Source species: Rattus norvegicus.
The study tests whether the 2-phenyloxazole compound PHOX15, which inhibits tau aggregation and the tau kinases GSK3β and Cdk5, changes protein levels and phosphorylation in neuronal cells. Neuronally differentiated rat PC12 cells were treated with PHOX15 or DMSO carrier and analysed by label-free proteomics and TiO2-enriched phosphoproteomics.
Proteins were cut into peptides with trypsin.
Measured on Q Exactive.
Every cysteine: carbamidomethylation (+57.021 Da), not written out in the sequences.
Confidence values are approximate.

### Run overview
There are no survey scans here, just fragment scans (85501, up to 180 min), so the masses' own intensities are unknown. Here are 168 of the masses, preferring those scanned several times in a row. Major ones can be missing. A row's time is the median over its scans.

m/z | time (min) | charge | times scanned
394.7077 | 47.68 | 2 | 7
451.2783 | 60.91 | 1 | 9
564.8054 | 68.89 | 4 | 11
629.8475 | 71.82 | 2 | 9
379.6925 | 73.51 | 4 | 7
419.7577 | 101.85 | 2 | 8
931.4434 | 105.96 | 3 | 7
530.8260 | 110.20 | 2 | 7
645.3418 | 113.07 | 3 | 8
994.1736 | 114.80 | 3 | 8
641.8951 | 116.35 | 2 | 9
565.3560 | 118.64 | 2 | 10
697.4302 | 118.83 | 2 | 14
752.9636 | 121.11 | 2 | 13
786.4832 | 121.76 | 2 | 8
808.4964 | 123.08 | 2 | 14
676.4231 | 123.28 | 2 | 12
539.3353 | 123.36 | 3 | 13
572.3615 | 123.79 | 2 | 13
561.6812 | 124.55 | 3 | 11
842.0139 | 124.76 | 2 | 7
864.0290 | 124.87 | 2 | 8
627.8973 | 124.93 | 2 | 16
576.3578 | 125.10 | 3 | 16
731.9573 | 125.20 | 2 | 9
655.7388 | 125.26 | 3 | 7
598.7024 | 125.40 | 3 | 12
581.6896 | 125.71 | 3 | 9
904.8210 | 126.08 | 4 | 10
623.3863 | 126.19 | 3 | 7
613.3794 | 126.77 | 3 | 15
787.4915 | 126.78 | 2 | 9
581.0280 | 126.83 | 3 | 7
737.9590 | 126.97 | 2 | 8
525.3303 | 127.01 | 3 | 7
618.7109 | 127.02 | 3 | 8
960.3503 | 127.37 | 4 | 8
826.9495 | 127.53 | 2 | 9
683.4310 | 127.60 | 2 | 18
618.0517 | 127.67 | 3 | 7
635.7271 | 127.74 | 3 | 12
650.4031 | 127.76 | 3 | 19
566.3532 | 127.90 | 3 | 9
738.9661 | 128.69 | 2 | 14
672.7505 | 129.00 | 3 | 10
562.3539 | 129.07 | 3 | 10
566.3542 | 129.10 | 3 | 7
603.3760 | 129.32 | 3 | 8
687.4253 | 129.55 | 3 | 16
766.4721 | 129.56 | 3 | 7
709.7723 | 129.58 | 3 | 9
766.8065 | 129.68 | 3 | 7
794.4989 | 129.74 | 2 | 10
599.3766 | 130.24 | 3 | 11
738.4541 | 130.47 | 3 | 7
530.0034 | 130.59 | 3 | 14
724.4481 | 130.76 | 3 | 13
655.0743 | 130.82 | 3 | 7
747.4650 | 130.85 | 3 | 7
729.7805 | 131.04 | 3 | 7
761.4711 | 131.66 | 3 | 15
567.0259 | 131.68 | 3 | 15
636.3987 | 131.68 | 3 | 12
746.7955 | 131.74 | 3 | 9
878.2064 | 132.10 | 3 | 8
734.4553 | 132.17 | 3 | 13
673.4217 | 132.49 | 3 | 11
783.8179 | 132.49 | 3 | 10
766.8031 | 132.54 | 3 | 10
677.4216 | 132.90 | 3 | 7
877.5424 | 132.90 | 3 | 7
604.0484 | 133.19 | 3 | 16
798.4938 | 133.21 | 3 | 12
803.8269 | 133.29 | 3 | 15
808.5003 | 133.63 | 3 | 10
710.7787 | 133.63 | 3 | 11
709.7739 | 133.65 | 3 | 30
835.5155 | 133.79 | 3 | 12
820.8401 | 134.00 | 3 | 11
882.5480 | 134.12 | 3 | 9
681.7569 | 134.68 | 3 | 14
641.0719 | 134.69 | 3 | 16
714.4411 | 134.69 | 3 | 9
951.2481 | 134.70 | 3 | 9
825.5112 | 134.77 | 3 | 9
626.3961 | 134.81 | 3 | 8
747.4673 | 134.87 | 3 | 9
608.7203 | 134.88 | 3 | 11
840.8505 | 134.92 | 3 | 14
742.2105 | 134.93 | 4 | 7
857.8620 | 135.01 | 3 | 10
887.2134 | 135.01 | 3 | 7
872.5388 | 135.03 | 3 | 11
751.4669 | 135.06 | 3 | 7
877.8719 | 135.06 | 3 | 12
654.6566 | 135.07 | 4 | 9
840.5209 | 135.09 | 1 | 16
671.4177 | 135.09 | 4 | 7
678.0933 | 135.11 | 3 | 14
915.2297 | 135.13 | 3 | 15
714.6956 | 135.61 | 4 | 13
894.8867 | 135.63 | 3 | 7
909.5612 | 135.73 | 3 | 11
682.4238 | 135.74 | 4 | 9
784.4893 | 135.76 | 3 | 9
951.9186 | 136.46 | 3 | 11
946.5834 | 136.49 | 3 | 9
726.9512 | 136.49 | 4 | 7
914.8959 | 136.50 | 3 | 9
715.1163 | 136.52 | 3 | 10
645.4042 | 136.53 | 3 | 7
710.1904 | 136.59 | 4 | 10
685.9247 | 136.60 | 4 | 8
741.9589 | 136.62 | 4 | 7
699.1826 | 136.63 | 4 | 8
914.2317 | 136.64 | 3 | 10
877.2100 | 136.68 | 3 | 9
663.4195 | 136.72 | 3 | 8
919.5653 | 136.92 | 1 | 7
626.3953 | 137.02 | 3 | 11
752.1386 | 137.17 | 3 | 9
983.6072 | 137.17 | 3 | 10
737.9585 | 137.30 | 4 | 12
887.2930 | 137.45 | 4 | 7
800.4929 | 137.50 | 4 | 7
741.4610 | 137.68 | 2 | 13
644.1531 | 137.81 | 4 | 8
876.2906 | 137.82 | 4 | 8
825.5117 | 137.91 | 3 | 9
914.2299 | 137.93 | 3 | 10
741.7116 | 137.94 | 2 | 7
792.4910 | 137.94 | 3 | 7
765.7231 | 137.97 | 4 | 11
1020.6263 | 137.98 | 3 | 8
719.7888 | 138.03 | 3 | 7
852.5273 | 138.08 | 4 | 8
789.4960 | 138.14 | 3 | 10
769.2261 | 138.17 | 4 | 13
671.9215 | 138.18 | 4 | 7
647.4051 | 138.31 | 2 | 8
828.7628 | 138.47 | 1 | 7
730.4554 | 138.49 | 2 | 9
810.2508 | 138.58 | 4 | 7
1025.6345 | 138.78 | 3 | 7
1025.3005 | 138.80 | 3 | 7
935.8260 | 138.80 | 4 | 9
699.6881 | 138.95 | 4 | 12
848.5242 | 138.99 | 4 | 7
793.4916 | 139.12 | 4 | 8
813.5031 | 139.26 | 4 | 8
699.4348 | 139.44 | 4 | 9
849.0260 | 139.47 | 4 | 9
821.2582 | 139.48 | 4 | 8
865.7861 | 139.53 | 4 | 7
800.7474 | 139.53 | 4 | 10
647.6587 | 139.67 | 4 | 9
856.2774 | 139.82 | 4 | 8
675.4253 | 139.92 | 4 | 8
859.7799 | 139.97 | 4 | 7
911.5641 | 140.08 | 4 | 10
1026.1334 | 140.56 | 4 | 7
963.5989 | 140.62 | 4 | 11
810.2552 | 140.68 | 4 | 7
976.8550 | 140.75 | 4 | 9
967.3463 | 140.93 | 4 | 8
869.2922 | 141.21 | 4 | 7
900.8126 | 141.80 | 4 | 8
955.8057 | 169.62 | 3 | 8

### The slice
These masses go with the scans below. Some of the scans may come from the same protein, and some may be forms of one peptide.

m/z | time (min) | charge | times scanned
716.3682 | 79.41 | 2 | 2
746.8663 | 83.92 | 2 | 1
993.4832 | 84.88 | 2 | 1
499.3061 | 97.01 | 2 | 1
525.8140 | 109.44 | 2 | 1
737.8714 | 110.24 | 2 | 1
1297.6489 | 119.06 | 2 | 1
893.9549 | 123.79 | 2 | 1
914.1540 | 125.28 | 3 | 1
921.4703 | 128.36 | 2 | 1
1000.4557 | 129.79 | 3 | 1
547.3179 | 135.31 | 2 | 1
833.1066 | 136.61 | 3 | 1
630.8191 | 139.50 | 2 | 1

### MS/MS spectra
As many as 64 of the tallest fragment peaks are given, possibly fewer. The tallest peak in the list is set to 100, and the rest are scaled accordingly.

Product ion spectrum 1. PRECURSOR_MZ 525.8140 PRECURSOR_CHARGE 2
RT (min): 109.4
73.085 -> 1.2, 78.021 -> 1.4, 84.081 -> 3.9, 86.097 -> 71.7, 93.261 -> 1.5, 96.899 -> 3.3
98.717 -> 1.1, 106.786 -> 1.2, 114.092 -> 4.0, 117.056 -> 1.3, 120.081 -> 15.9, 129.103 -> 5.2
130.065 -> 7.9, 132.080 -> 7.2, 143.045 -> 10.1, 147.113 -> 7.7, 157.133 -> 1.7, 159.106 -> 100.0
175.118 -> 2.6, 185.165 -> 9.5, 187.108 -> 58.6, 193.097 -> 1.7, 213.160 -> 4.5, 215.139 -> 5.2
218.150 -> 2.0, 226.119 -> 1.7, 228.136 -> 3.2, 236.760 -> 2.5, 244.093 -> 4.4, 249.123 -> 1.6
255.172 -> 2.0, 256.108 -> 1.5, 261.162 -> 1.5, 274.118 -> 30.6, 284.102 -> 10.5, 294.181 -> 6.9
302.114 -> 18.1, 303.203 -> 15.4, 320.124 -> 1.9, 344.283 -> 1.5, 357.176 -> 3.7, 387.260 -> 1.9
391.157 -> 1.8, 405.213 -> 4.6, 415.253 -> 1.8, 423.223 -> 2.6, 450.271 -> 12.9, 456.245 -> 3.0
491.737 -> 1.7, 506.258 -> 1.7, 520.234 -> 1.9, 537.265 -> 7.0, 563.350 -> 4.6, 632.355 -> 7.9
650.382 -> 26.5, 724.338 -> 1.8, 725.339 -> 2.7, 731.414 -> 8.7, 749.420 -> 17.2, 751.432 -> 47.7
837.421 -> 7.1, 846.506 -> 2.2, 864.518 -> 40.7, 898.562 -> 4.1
Peak annotations: imm L/I 86.097; b2 187.108; y7 751.432; y8 864.518; y6 650.382; imm F 120.081; y3 303.203; y4 450.271; int(VI-CO) 185.165; y1 147.113; int(IT) 215.139; y1-H2O 129.103; y5 563.350; int(SIFG) 405.213; int(VI) 213.160; imm K-NH3 84.081; y8-H2O 846.506; int(ITSI) 415.253; int(IF) 261.162
Candidates:
- SVITSIFGVK (very high)
Source protein: Isoleucine--tRNA ligase, cytoplasmic (Iars1, F1LS86)

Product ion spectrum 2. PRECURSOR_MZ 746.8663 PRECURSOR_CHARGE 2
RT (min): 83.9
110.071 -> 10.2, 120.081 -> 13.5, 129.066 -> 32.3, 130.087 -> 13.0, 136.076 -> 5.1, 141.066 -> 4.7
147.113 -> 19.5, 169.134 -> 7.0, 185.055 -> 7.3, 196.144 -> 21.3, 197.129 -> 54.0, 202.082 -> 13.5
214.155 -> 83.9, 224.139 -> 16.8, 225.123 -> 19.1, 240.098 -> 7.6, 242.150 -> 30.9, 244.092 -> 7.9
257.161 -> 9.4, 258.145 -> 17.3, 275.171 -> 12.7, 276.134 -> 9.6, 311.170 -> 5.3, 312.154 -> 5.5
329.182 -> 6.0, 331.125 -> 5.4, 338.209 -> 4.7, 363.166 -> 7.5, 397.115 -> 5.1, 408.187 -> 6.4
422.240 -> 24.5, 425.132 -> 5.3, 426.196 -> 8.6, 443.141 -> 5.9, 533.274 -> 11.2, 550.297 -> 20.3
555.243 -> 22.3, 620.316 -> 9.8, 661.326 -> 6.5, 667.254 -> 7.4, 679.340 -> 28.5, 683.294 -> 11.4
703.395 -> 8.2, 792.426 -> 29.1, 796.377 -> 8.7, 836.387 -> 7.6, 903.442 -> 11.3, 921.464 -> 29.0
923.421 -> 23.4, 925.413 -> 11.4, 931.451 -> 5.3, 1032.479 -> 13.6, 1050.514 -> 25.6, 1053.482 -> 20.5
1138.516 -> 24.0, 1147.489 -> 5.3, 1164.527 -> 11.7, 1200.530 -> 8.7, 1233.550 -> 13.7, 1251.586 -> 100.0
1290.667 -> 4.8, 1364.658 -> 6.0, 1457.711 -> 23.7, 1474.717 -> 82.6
Peak annotations: y10 1251.586; a2 214.155; b2 242.150; y6 792.426; y7 921.464; y5 679.340; y8 1050.514; y3 422.240; b5-NH3 555.243; b9-H2O 1053.482; y4 550.297; y1 147.113; b2-NH3 225.123; y2-NH3 258.145; b2-H2O 224.139; imm F 120.081; int(SN) 202.082; y1-NH3 130.087; y2 275.171; b6-H2O 683.294; y4-NH3 533.274; int(QF) 276.134; y2-H2O 257.161; b7-H2O 796.377; b4-NH3 426.196; int(NE) 244.092; y5-H2O 661.326; b3 329.182; y11 1364.658; b3-NH3 312.154; int(SNE) 331.125; b3-H2O 311.170
Candidates:
- QLSNEELEQFQK (very high)
Source protein: Isoleucine--tRNA ligase, cytoplasmic (Iars1, F1LS86)

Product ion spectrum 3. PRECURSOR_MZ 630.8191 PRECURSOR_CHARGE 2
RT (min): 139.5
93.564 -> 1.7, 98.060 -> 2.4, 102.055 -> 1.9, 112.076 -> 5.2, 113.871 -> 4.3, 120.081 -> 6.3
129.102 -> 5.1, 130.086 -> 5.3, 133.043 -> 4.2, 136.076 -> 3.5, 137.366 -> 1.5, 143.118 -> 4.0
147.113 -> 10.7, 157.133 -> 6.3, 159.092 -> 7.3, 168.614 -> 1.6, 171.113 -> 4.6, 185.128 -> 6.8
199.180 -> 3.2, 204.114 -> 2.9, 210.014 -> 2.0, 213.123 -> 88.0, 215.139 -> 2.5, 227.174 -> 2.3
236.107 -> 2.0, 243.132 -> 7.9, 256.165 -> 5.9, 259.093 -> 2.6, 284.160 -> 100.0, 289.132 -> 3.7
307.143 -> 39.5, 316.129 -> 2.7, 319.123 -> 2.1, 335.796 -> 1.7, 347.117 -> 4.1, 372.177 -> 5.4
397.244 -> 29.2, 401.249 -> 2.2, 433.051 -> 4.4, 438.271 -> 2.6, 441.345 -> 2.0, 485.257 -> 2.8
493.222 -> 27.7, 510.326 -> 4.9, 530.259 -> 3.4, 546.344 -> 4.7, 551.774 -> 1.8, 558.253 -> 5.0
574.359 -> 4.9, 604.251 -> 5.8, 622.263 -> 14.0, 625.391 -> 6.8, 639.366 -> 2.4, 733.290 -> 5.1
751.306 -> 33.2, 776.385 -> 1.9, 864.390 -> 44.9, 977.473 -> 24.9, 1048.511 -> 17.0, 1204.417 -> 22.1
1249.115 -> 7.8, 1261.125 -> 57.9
Peak annotations: b3 284.160; b2 213.123; y6 864.390; y2 307.143; y5 751.306; b4 397.244; y3 493.222; y7 977.473; y8 1048.511; y4 622.263; y1 147.113; int(LE) 243.132; imm W 159.092; a2 185.128; a3 256.165; y4-H2O 604.251; int(LEE) 372.177; y1-NH3 130.086; y5-H2O 733.290; y1-H2O 129.102; int(LEEW) 558.253; b5 510.326; int(VA) 171.113; imm C(cam) 133.043; int(WC) 347.117; int(VA-CO) 143.118; y2-H2O 289.132; int(LL-CO) 199.180; int(LLEE) 485.257; int(EW) 316.129; int(EE) 259.093; int(LE-CO) 215.139; b6 639.366; int(LL) 227.174; int(WC-CO) 319.123; imm E 102.055
Candidates:
- (ac)-AVALLEEWCK (very high)
Source protein: PNMA family member 2 (Pnma2, D4A068)

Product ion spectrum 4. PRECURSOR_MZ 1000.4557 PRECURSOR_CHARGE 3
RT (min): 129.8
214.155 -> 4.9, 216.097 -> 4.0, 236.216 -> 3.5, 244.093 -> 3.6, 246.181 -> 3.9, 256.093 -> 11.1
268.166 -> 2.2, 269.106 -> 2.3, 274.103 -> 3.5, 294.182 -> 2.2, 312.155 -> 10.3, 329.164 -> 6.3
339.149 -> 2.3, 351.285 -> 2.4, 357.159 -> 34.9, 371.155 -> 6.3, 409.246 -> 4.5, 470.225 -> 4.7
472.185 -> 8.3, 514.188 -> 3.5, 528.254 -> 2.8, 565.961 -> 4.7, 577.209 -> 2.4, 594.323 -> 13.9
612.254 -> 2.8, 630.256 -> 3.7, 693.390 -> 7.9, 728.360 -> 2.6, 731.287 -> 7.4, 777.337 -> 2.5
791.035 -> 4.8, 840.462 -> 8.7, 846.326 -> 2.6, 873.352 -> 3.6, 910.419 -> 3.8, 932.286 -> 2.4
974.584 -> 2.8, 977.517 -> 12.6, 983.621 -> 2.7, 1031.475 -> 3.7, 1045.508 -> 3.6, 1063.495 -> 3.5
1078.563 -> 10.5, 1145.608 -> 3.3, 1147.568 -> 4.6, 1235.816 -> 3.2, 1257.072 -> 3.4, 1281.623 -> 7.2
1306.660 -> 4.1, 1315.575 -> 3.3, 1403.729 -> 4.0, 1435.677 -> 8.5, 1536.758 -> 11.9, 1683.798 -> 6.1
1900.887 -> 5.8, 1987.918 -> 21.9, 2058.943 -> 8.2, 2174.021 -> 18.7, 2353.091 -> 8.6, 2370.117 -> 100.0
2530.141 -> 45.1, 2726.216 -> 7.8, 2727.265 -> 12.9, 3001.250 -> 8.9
Peak annotations: y21 2370.117; y22 2530.141; int(PVC) 357.159; y17 1987.918; y5 594.323; y8 977.517; y13 1536.758; b3-H2O 256.093; y9 1078.563; int(PVD) 312.155; y7 840.462; y21-NH3 2353.091; int(CPVD) 472.185; y18 2058.943; y6 693.390; y24 2726.216; b4 371.155; y16 1900.887; b5 470.225; y3 409.246; y11 1306.660; int(ASG) 216.097; y2 246.181; b6 630.256; b3 274.103; y22-NH3++ 1257.072; b6-H2O 612.254; int(APV) 268.166
Candidates:
- DSAPVCPVDASGCFTEEVTHFVGQYVK (very high)
Source protein: Isoleucine--tRNA ligase, cytoplasmic (Iars1, F1LS86)

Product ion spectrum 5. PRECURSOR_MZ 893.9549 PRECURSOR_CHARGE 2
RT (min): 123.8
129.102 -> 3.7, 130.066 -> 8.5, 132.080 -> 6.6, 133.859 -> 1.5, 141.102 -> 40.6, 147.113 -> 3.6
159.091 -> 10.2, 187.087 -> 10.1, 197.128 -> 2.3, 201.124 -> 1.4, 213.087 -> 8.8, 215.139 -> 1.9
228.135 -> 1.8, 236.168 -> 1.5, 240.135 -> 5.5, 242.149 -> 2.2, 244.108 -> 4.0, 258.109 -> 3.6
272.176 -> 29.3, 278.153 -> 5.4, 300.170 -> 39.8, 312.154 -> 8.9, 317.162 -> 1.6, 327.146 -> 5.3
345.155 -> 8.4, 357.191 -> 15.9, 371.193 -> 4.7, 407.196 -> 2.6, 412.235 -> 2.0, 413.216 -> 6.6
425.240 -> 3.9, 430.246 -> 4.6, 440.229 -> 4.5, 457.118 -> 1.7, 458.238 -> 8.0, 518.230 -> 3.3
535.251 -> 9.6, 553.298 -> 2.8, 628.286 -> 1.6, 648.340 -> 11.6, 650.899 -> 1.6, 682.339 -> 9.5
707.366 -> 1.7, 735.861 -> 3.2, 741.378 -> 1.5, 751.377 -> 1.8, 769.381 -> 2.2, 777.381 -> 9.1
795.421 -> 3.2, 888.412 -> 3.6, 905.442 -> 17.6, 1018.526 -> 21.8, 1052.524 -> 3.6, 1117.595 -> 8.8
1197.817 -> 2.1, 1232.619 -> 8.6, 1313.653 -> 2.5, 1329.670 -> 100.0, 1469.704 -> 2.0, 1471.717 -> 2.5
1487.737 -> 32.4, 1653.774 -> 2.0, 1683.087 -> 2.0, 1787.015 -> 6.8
Peak annotations: y11 1329.670; b2 300.170; y13 1487.737; a2 272.176; y8 1018.526; y7 905.442; b3 357.191; y5 648.340; imm W 159.091; y4 535.251; int(PDVIQE) 682.339; y6 777.381; int(PDV) 312.154; int(PD) 213.087; y9 1117.595; y10 1232.619; int(WGT) 345.155; b4 458.238; y2 278.153; int(WGT-H2O) 327.146; int(IQE) 371.193; a4 430.246; b4-H2O 440.229; int(WG) 244.108; int(PDVI) 425.240; y1-H2O 129.102; y1 147.113; y7-NH3 888.412; int(QE) 258.109; y4-NH3 518.230; y13-NH3++ 735.861; int(PDVIQ) 553.298; y3 407.196; b7 769.381; int(IQ) 242.149; b7-H2O 751.377
Candidates:
- LWGTPDVIQEIQEMK (very high)
Source protein: Solute carrier family 2, facilitated glucose transporter member 3 (Slc2a3, Q07647)

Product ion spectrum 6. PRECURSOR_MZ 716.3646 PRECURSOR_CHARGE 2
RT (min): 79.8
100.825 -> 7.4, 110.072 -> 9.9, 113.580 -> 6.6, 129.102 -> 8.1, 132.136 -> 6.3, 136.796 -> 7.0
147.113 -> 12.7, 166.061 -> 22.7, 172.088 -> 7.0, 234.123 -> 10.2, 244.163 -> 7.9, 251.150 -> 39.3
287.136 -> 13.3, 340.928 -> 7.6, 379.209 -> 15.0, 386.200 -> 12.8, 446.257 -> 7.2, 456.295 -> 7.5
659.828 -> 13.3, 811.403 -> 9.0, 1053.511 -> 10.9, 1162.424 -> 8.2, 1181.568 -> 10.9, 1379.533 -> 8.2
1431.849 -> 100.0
Peak annotations: b2 251.150; b3 379.209; y11++ 659.828; y1 147.113; imm H 110.072; y7 811.403; y1-H2O 129.102; y4 446.257
Candidates:
- IHQIEYAMEAVK (high)
Source protein: Proteasome subunit alpha type-1 (Psma1, P18420)

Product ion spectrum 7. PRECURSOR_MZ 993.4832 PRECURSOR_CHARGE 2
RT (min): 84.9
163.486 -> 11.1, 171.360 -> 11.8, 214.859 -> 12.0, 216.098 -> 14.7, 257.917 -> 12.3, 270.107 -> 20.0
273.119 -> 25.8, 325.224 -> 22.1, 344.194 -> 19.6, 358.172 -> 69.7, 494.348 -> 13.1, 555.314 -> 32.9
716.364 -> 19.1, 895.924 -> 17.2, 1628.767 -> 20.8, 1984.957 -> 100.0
Peak annotations: y4 358.172; int(PVKET) 555.314; b4 273.119; int(PVK) 325.224; y7 716.364; b3 216.098
Candidates:
- GSAGVELNSMQPVKETPGNA (low)
Source protein: Solute carrier family 2, facilitated glucose transporter member 3 (Slc2a3, Q07647), if the peptide is right

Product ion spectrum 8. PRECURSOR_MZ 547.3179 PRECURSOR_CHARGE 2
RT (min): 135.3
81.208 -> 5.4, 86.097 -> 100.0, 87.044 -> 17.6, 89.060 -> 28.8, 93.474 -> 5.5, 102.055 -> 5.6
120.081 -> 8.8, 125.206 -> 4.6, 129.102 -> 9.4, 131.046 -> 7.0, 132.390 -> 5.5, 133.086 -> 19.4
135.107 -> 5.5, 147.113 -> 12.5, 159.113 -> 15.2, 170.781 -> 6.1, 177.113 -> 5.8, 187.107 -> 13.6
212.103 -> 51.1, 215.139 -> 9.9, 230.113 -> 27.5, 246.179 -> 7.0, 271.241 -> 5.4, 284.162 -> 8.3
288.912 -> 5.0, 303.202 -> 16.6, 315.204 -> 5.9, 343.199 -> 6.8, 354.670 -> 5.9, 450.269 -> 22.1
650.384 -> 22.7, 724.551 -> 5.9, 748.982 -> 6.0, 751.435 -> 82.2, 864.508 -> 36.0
Compared with scan 1, the neutral mass is about 43.01 Da heavier. The peaks in common include that scan's y1, y3, y4, y6, y7 and y8. Shifted by that mass: that scan's b2 to 230.113.
Peak annotations: imm L/I 86.097; y7 751.435; b2-H2O 212.103; y8 864.508; b2 230.113; y6 650.384; y4 450.269; y3 303.202; y1 147.113; int(IT) 215.139; y1-H2O 129.102; imm F 120.081; b1 131.046; y2 246.179; b3 343.199; a3 315.204
Candidates:
- (carb)-SVITSIFGVK (high)
Source protein: Isoleucine--tRNA ligase, cytoplasmic (Iars1, F1LS86)

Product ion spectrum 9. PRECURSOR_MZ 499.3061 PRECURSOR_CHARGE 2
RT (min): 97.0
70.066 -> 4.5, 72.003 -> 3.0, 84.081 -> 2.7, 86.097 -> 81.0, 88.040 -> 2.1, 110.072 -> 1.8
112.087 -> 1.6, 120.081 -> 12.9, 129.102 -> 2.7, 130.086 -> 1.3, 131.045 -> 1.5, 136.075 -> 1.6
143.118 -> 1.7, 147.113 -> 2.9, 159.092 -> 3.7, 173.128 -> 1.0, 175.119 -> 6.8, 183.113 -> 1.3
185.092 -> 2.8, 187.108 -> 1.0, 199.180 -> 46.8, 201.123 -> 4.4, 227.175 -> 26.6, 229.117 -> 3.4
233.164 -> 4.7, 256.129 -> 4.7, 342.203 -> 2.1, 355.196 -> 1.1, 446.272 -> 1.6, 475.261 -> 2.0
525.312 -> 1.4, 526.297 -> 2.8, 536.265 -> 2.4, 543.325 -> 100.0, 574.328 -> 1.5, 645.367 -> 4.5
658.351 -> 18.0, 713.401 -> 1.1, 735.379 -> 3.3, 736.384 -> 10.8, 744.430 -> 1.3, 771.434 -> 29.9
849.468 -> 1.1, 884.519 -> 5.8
Peak annotations: y5 543.325; imm L/I 86.097; a2 199.180; y7 771.434; b2 227.175; y6 658.351; y1 175.119; y8 884.519; int(PAS) 256.129; imm P 70.066; int(SI) 201.123; int(ID) 229.117; y5-NH3 526.297; imm D 88.040; int(LID) 342.203; imm R-NH3 112.087; y4 446.272; y5-H2O 525.312; int(SI-H2O) 183.113; int(SI-CO) 173.128
Candidates:
- LLIDPASIR (very high)
Source protein: Isoleucine--tRNA ligase, cytoplasmic (Iars1, F1LS86)

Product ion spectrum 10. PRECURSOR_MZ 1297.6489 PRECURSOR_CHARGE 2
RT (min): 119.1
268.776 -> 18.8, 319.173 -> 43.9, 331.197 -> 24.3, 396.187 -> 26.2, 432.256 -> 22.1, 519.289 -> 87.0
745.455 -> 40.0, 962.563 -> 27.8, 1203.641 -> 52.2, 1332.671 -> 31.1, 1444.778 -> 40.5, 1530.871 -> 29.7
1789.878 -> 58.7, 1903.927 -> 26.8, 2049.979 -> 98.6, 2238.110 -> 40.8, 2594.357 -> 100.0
Peak annotations: y5 519.289; y11 1203.641; y3 319.173; y13 1444.778; y7 745.455; y4 432.256
Candidates:
- STGLSVFNGGTELQNQTDLLSLSGR (high)
Source protein: Isoleucine--tRNA ligase, cytoplasmic (Iars1, F1LS86)

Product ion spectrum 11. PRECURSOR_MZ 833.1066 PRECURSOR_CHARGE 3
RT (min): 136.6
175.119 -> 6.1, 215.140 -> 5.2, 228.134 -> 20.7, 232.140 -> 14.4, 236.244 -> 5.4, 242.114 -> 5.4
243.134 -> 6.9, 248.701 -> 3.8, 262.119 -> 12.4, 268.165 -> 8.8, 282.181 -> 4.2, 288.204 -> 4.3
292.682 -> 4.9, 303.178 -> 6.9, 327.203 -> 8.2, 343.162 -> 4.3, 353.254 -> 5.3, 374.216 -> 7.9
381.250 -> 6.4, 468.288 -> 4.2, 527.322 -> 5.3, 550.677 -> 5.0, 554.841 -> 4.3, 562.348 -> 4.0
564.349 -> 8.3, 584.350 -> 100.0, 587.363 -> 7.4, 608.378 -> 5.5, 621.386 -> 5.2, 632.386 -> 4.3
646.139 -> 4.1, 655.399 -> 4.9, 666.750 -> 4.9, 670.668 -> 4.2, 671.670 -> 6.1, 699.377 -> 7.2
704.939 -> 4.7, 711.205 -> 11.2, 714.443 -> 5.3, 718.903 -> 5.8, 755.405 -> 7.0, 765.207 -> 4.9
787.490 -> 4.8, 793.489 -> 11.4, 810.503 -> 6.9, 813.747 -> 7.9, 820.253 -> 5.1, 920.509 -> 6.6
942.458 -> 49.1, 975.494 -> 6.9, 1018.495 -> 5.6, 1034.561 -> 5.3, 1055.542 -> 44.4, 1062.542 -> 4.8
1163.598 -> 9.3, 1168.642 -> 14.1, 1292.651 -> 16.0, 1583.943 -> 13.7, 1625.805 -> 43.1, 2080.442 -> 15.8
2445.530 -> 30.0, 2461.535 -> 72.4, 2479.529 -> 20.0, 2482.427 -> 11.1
Peak annotations: y6 584.350; y9 942.458; y10 1055.542; b2 228.134; y2 232.140; y11 1168.642; int(PGL) 268.165; b3 327.203; y4 374.216; y7 699.377; b6 755.405; y3 303.178; b8 975.494; int(PGLL) 381.250; y1 175.119; int(SPG) 242.114; y6++ 292.682; b9 1062.542; int(NVE) 343.162; int(PLA) 282.181
Candidates:
- LNVEWLGYSPGLLLENDPLAAGR (very high)
Source protein: Vacuolar ATPase assembly factor VMA21 (Vma21, A0ABK0M2Z8)

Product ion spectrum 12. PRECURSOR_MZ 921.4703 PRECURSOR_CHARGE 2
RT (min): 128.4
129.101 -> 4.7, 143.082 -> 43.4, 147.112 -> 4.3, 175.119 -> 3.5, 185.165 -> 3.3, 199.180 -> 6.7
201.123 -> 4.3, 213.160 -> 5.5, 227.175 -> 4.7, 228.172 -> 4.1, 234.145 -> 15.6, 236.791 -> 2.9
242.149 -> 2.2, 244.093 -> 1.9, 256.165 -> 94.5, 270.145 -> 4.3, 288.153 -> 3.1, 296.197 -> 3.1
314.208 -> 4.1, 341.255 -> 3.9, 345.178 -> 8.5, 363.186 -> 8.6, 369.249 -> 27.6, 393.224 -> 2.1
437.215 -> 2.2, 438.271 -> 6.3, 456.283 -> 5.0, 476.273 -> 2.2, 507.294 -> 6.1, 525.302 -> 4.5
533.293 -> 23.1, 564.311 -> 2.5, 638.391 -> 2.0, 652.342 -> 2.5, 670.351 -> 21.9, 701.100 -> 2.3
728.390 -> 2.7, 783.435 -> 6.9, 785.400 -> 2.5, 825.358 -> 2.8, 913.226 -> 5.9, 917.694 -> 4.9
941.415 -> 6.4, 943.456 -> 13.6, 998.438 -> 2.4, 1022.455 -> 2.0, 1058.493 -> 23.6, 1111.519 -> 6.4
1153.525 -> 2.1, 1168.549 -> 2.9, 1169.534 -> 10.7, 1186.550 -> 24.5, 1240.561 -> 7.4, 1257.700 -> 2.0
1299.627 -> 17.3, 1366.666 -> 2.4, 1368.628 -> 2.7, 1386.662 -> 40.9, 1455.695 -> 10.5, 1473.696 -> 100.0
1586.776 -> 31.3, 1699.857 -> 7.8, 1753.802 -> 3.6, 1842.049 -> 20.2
Peak annotations: y13 1473.696; b2 256.165; b1 143.082; y12 1386.662; y14 1586.776; b3 369.249; y10 1186.550; y9 1058.493; y5 533.293; y6 670.351; y11 1299.627; y2 234.145; y8 943.456; y10-NH3 1169.534; y13-H2O 1455.695; y3 363.186; y3-H2O 345.178; y15 1699.857; y7 783.435; int(LI-CO) 199.180; b4-H2O 438.271; b4 456.283; int(LI) 227.175; y1-H2O 129.101; b5-H2O 525.302; int(ISS-H2O) 270.145; int(IS) 201.123; y1 147.112; a2 228.172; int(LIS) 314.208; a3 341.255; int(ISS) 288.153; int(LIS-H2O) 296.197; y10-H2O 1168.549; y6-H2O 652.342; b12 1366.666; int(HGIE) 437.215; y4 476.273; int(LQ) 242.149; b6-H2O 638.391; int(QD) 244.093
Candidates:
- (carb)-VLISSLQDCLHGIESK (high)
Source protein: Cleavage and polyadenylation specificity factor subunit 6 (Cpsf6, A6IGS9)

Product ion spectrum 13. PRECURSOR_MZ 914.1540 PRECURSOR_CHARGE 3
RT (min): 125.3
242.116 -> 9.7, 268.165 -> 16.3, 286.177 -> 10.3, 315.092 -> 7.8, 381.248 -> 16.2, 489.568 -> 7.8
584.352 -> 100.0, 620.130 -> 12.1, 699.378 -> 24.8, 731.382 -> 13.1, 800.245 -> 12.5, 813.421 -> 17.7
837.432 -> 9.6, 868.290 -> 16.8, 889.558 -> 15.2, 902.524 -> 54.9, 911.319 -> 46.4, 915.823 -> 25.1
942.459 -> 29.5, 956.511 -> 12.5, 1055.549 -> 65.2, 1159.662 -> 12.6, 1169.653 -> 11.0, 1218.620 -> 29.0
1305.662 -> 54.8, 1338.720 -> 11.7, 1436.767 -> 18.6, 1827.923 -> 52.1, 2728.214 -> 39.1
Relative to scan 11, this peptide measures about 243.14 Da heavier. Recurring here: scan 11's y6 and y9. Moved by the same mass: that scan's b8 to 1218.620 (b10 here), b9 to 1305.662 (b11 here).
Peak annotations: y6 584.352; b9 1055.549; b11 1305.662; y9 942.459; b10 1218.620; b6 699.378; y8 813.421; int(PGL) 268.165; int(PGLL) 381.248; y13 1338.720
Candidates:
- SRLNVEWLGYSPGLLLENDPLAAGR (high)
Source protein: Vacuolar ATPase assembly factor VMA21 (Vma21, A0ABK0M2Z8)

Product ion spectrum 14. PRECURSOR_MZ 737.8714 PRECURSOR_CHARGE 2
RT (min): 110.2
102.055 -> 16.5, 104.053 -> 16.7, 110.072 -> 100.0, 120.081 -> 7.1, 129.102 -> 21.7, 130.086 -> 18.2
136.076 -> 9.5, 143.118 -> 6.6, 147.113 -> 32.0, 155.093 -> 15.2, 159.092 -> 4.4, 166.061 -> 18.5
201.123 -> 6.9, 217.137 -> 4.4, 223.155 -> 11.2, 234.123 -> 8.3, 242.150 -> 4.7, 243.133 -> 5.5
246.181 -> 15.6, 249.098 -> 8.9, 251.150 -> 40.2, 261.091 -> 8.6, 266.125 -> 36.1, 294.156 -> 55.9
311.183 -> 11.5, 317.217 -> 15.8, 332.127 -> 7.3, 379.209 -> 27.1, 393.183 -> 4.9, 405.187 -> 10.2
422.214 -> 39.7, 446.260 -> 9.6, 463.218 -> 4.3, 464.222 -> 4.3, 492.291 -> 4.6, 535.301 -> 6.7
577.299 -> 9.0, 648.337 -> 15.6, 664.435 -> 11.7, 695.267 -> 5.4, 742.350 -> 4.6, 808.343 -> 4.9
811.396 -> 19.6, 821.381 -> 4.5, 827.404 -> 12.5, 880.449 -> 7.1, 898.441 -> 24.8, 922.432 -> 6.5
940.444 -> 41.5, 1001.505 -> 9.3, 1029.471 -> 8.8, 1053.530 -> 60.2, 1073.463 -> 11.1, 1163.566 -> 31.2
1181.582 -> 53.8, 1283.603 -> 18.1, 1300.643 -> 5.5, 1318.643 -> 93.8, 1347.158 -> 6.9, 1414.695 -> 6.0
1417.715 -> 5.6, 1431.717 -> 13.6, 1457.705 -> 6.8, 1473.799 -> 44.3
Relative to scan 6, this peptide measures about 43.01 Da heavier. The peaks in common include that scan's y1, y4 and y7. Moved by the same mass: that scan's b2 to 294.156, b3 to 422.214.
Peak annotations: imm H 110.072; y11 1318.643; y9 1053.530; b2 294.156; y10 1181.582; y8 940.444; b3 422.214; int(HQ) 266.125; y1 147.113; y10-H2O 1163.566; int(HQI) 379.209; b7 898.441; a1 129.102; y7 811.396; y1-NH3 130.086; imm M 104.053; imm E 102.055; y3 317.217; y6 648.337; y2 246.181; b6 827.404; b3-NH3 405.187; y4 446.260; imm Y 136.076; y5 577.299; b8 1029.471; int(ME) 261.091; int(AME) 332.127; b4 535.301; y8-H2O 922.432; y11-H2O 1300.643; int(IE) 243.133; int(QI) 242.150
Candidates:
- (carb)-IHQIEYAMEAVK (high)
Source protein: Proteasome subunit alpha type-1 (Psma1, P18420)

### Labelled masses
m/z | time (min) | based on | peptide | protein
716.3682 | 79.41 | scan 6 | IHQIEYAMEAVK | Psma1
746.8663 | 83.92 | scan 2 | QLSNEELEQFQK | Iars1
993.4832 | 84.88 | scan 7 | GSAGVELNSMQPVKETPGNA (uncertain) | Slc2a3, if the peptide is right
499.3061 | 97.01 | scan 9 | LLIDPASIR | Iars1
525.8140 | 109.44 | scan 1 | SVITSIFGVK | Iars1
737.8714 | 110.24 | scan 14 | (carb)-IHQIEYAMEAVK | Psma1
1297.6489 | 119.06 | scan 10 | STGLSVFNGGTELQNQTDLLSLSGR | Iars1
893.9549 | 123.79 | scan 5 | LWGTPDVIQEIQEMK | Slc2a3
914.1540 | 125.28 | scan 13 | SRLNVEWLGYSPGLLLENDPLAAGR | Vma21
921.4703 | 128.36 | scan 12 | (carb)-VLISSLQDCLHGIESK | Cpsf6
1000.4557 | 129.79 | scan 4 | DSAPVCPVDASGCFTEEVTHFVGQYVK | Iars1
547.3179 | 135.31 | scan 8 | (carb)-SVITSIFGVK | Iars1
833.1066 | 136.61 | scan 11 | LNVEWLGYSPGLLLENDPLAAGR | Vma21
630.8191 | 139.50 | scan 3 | (ac)-AVALLEEWCK | Pnma2

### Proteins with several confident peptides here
- Scans 1, 2, 4, 8, 9 and 10: 5 peptides of Isoleucine--tRNA ligase, cytoplasmic (Iars1, F1LS86). These scans cover residues 345-371, 786-794, 918-929 and 1116-1150 of its 1262 residues.
- Scans 11 and 13: 2 peptides of Vacuolar ATPase assembly factor VMA21 (Vma21, A0ABK0M2Z8). These scans cover residues 6-30 of its 120 residues.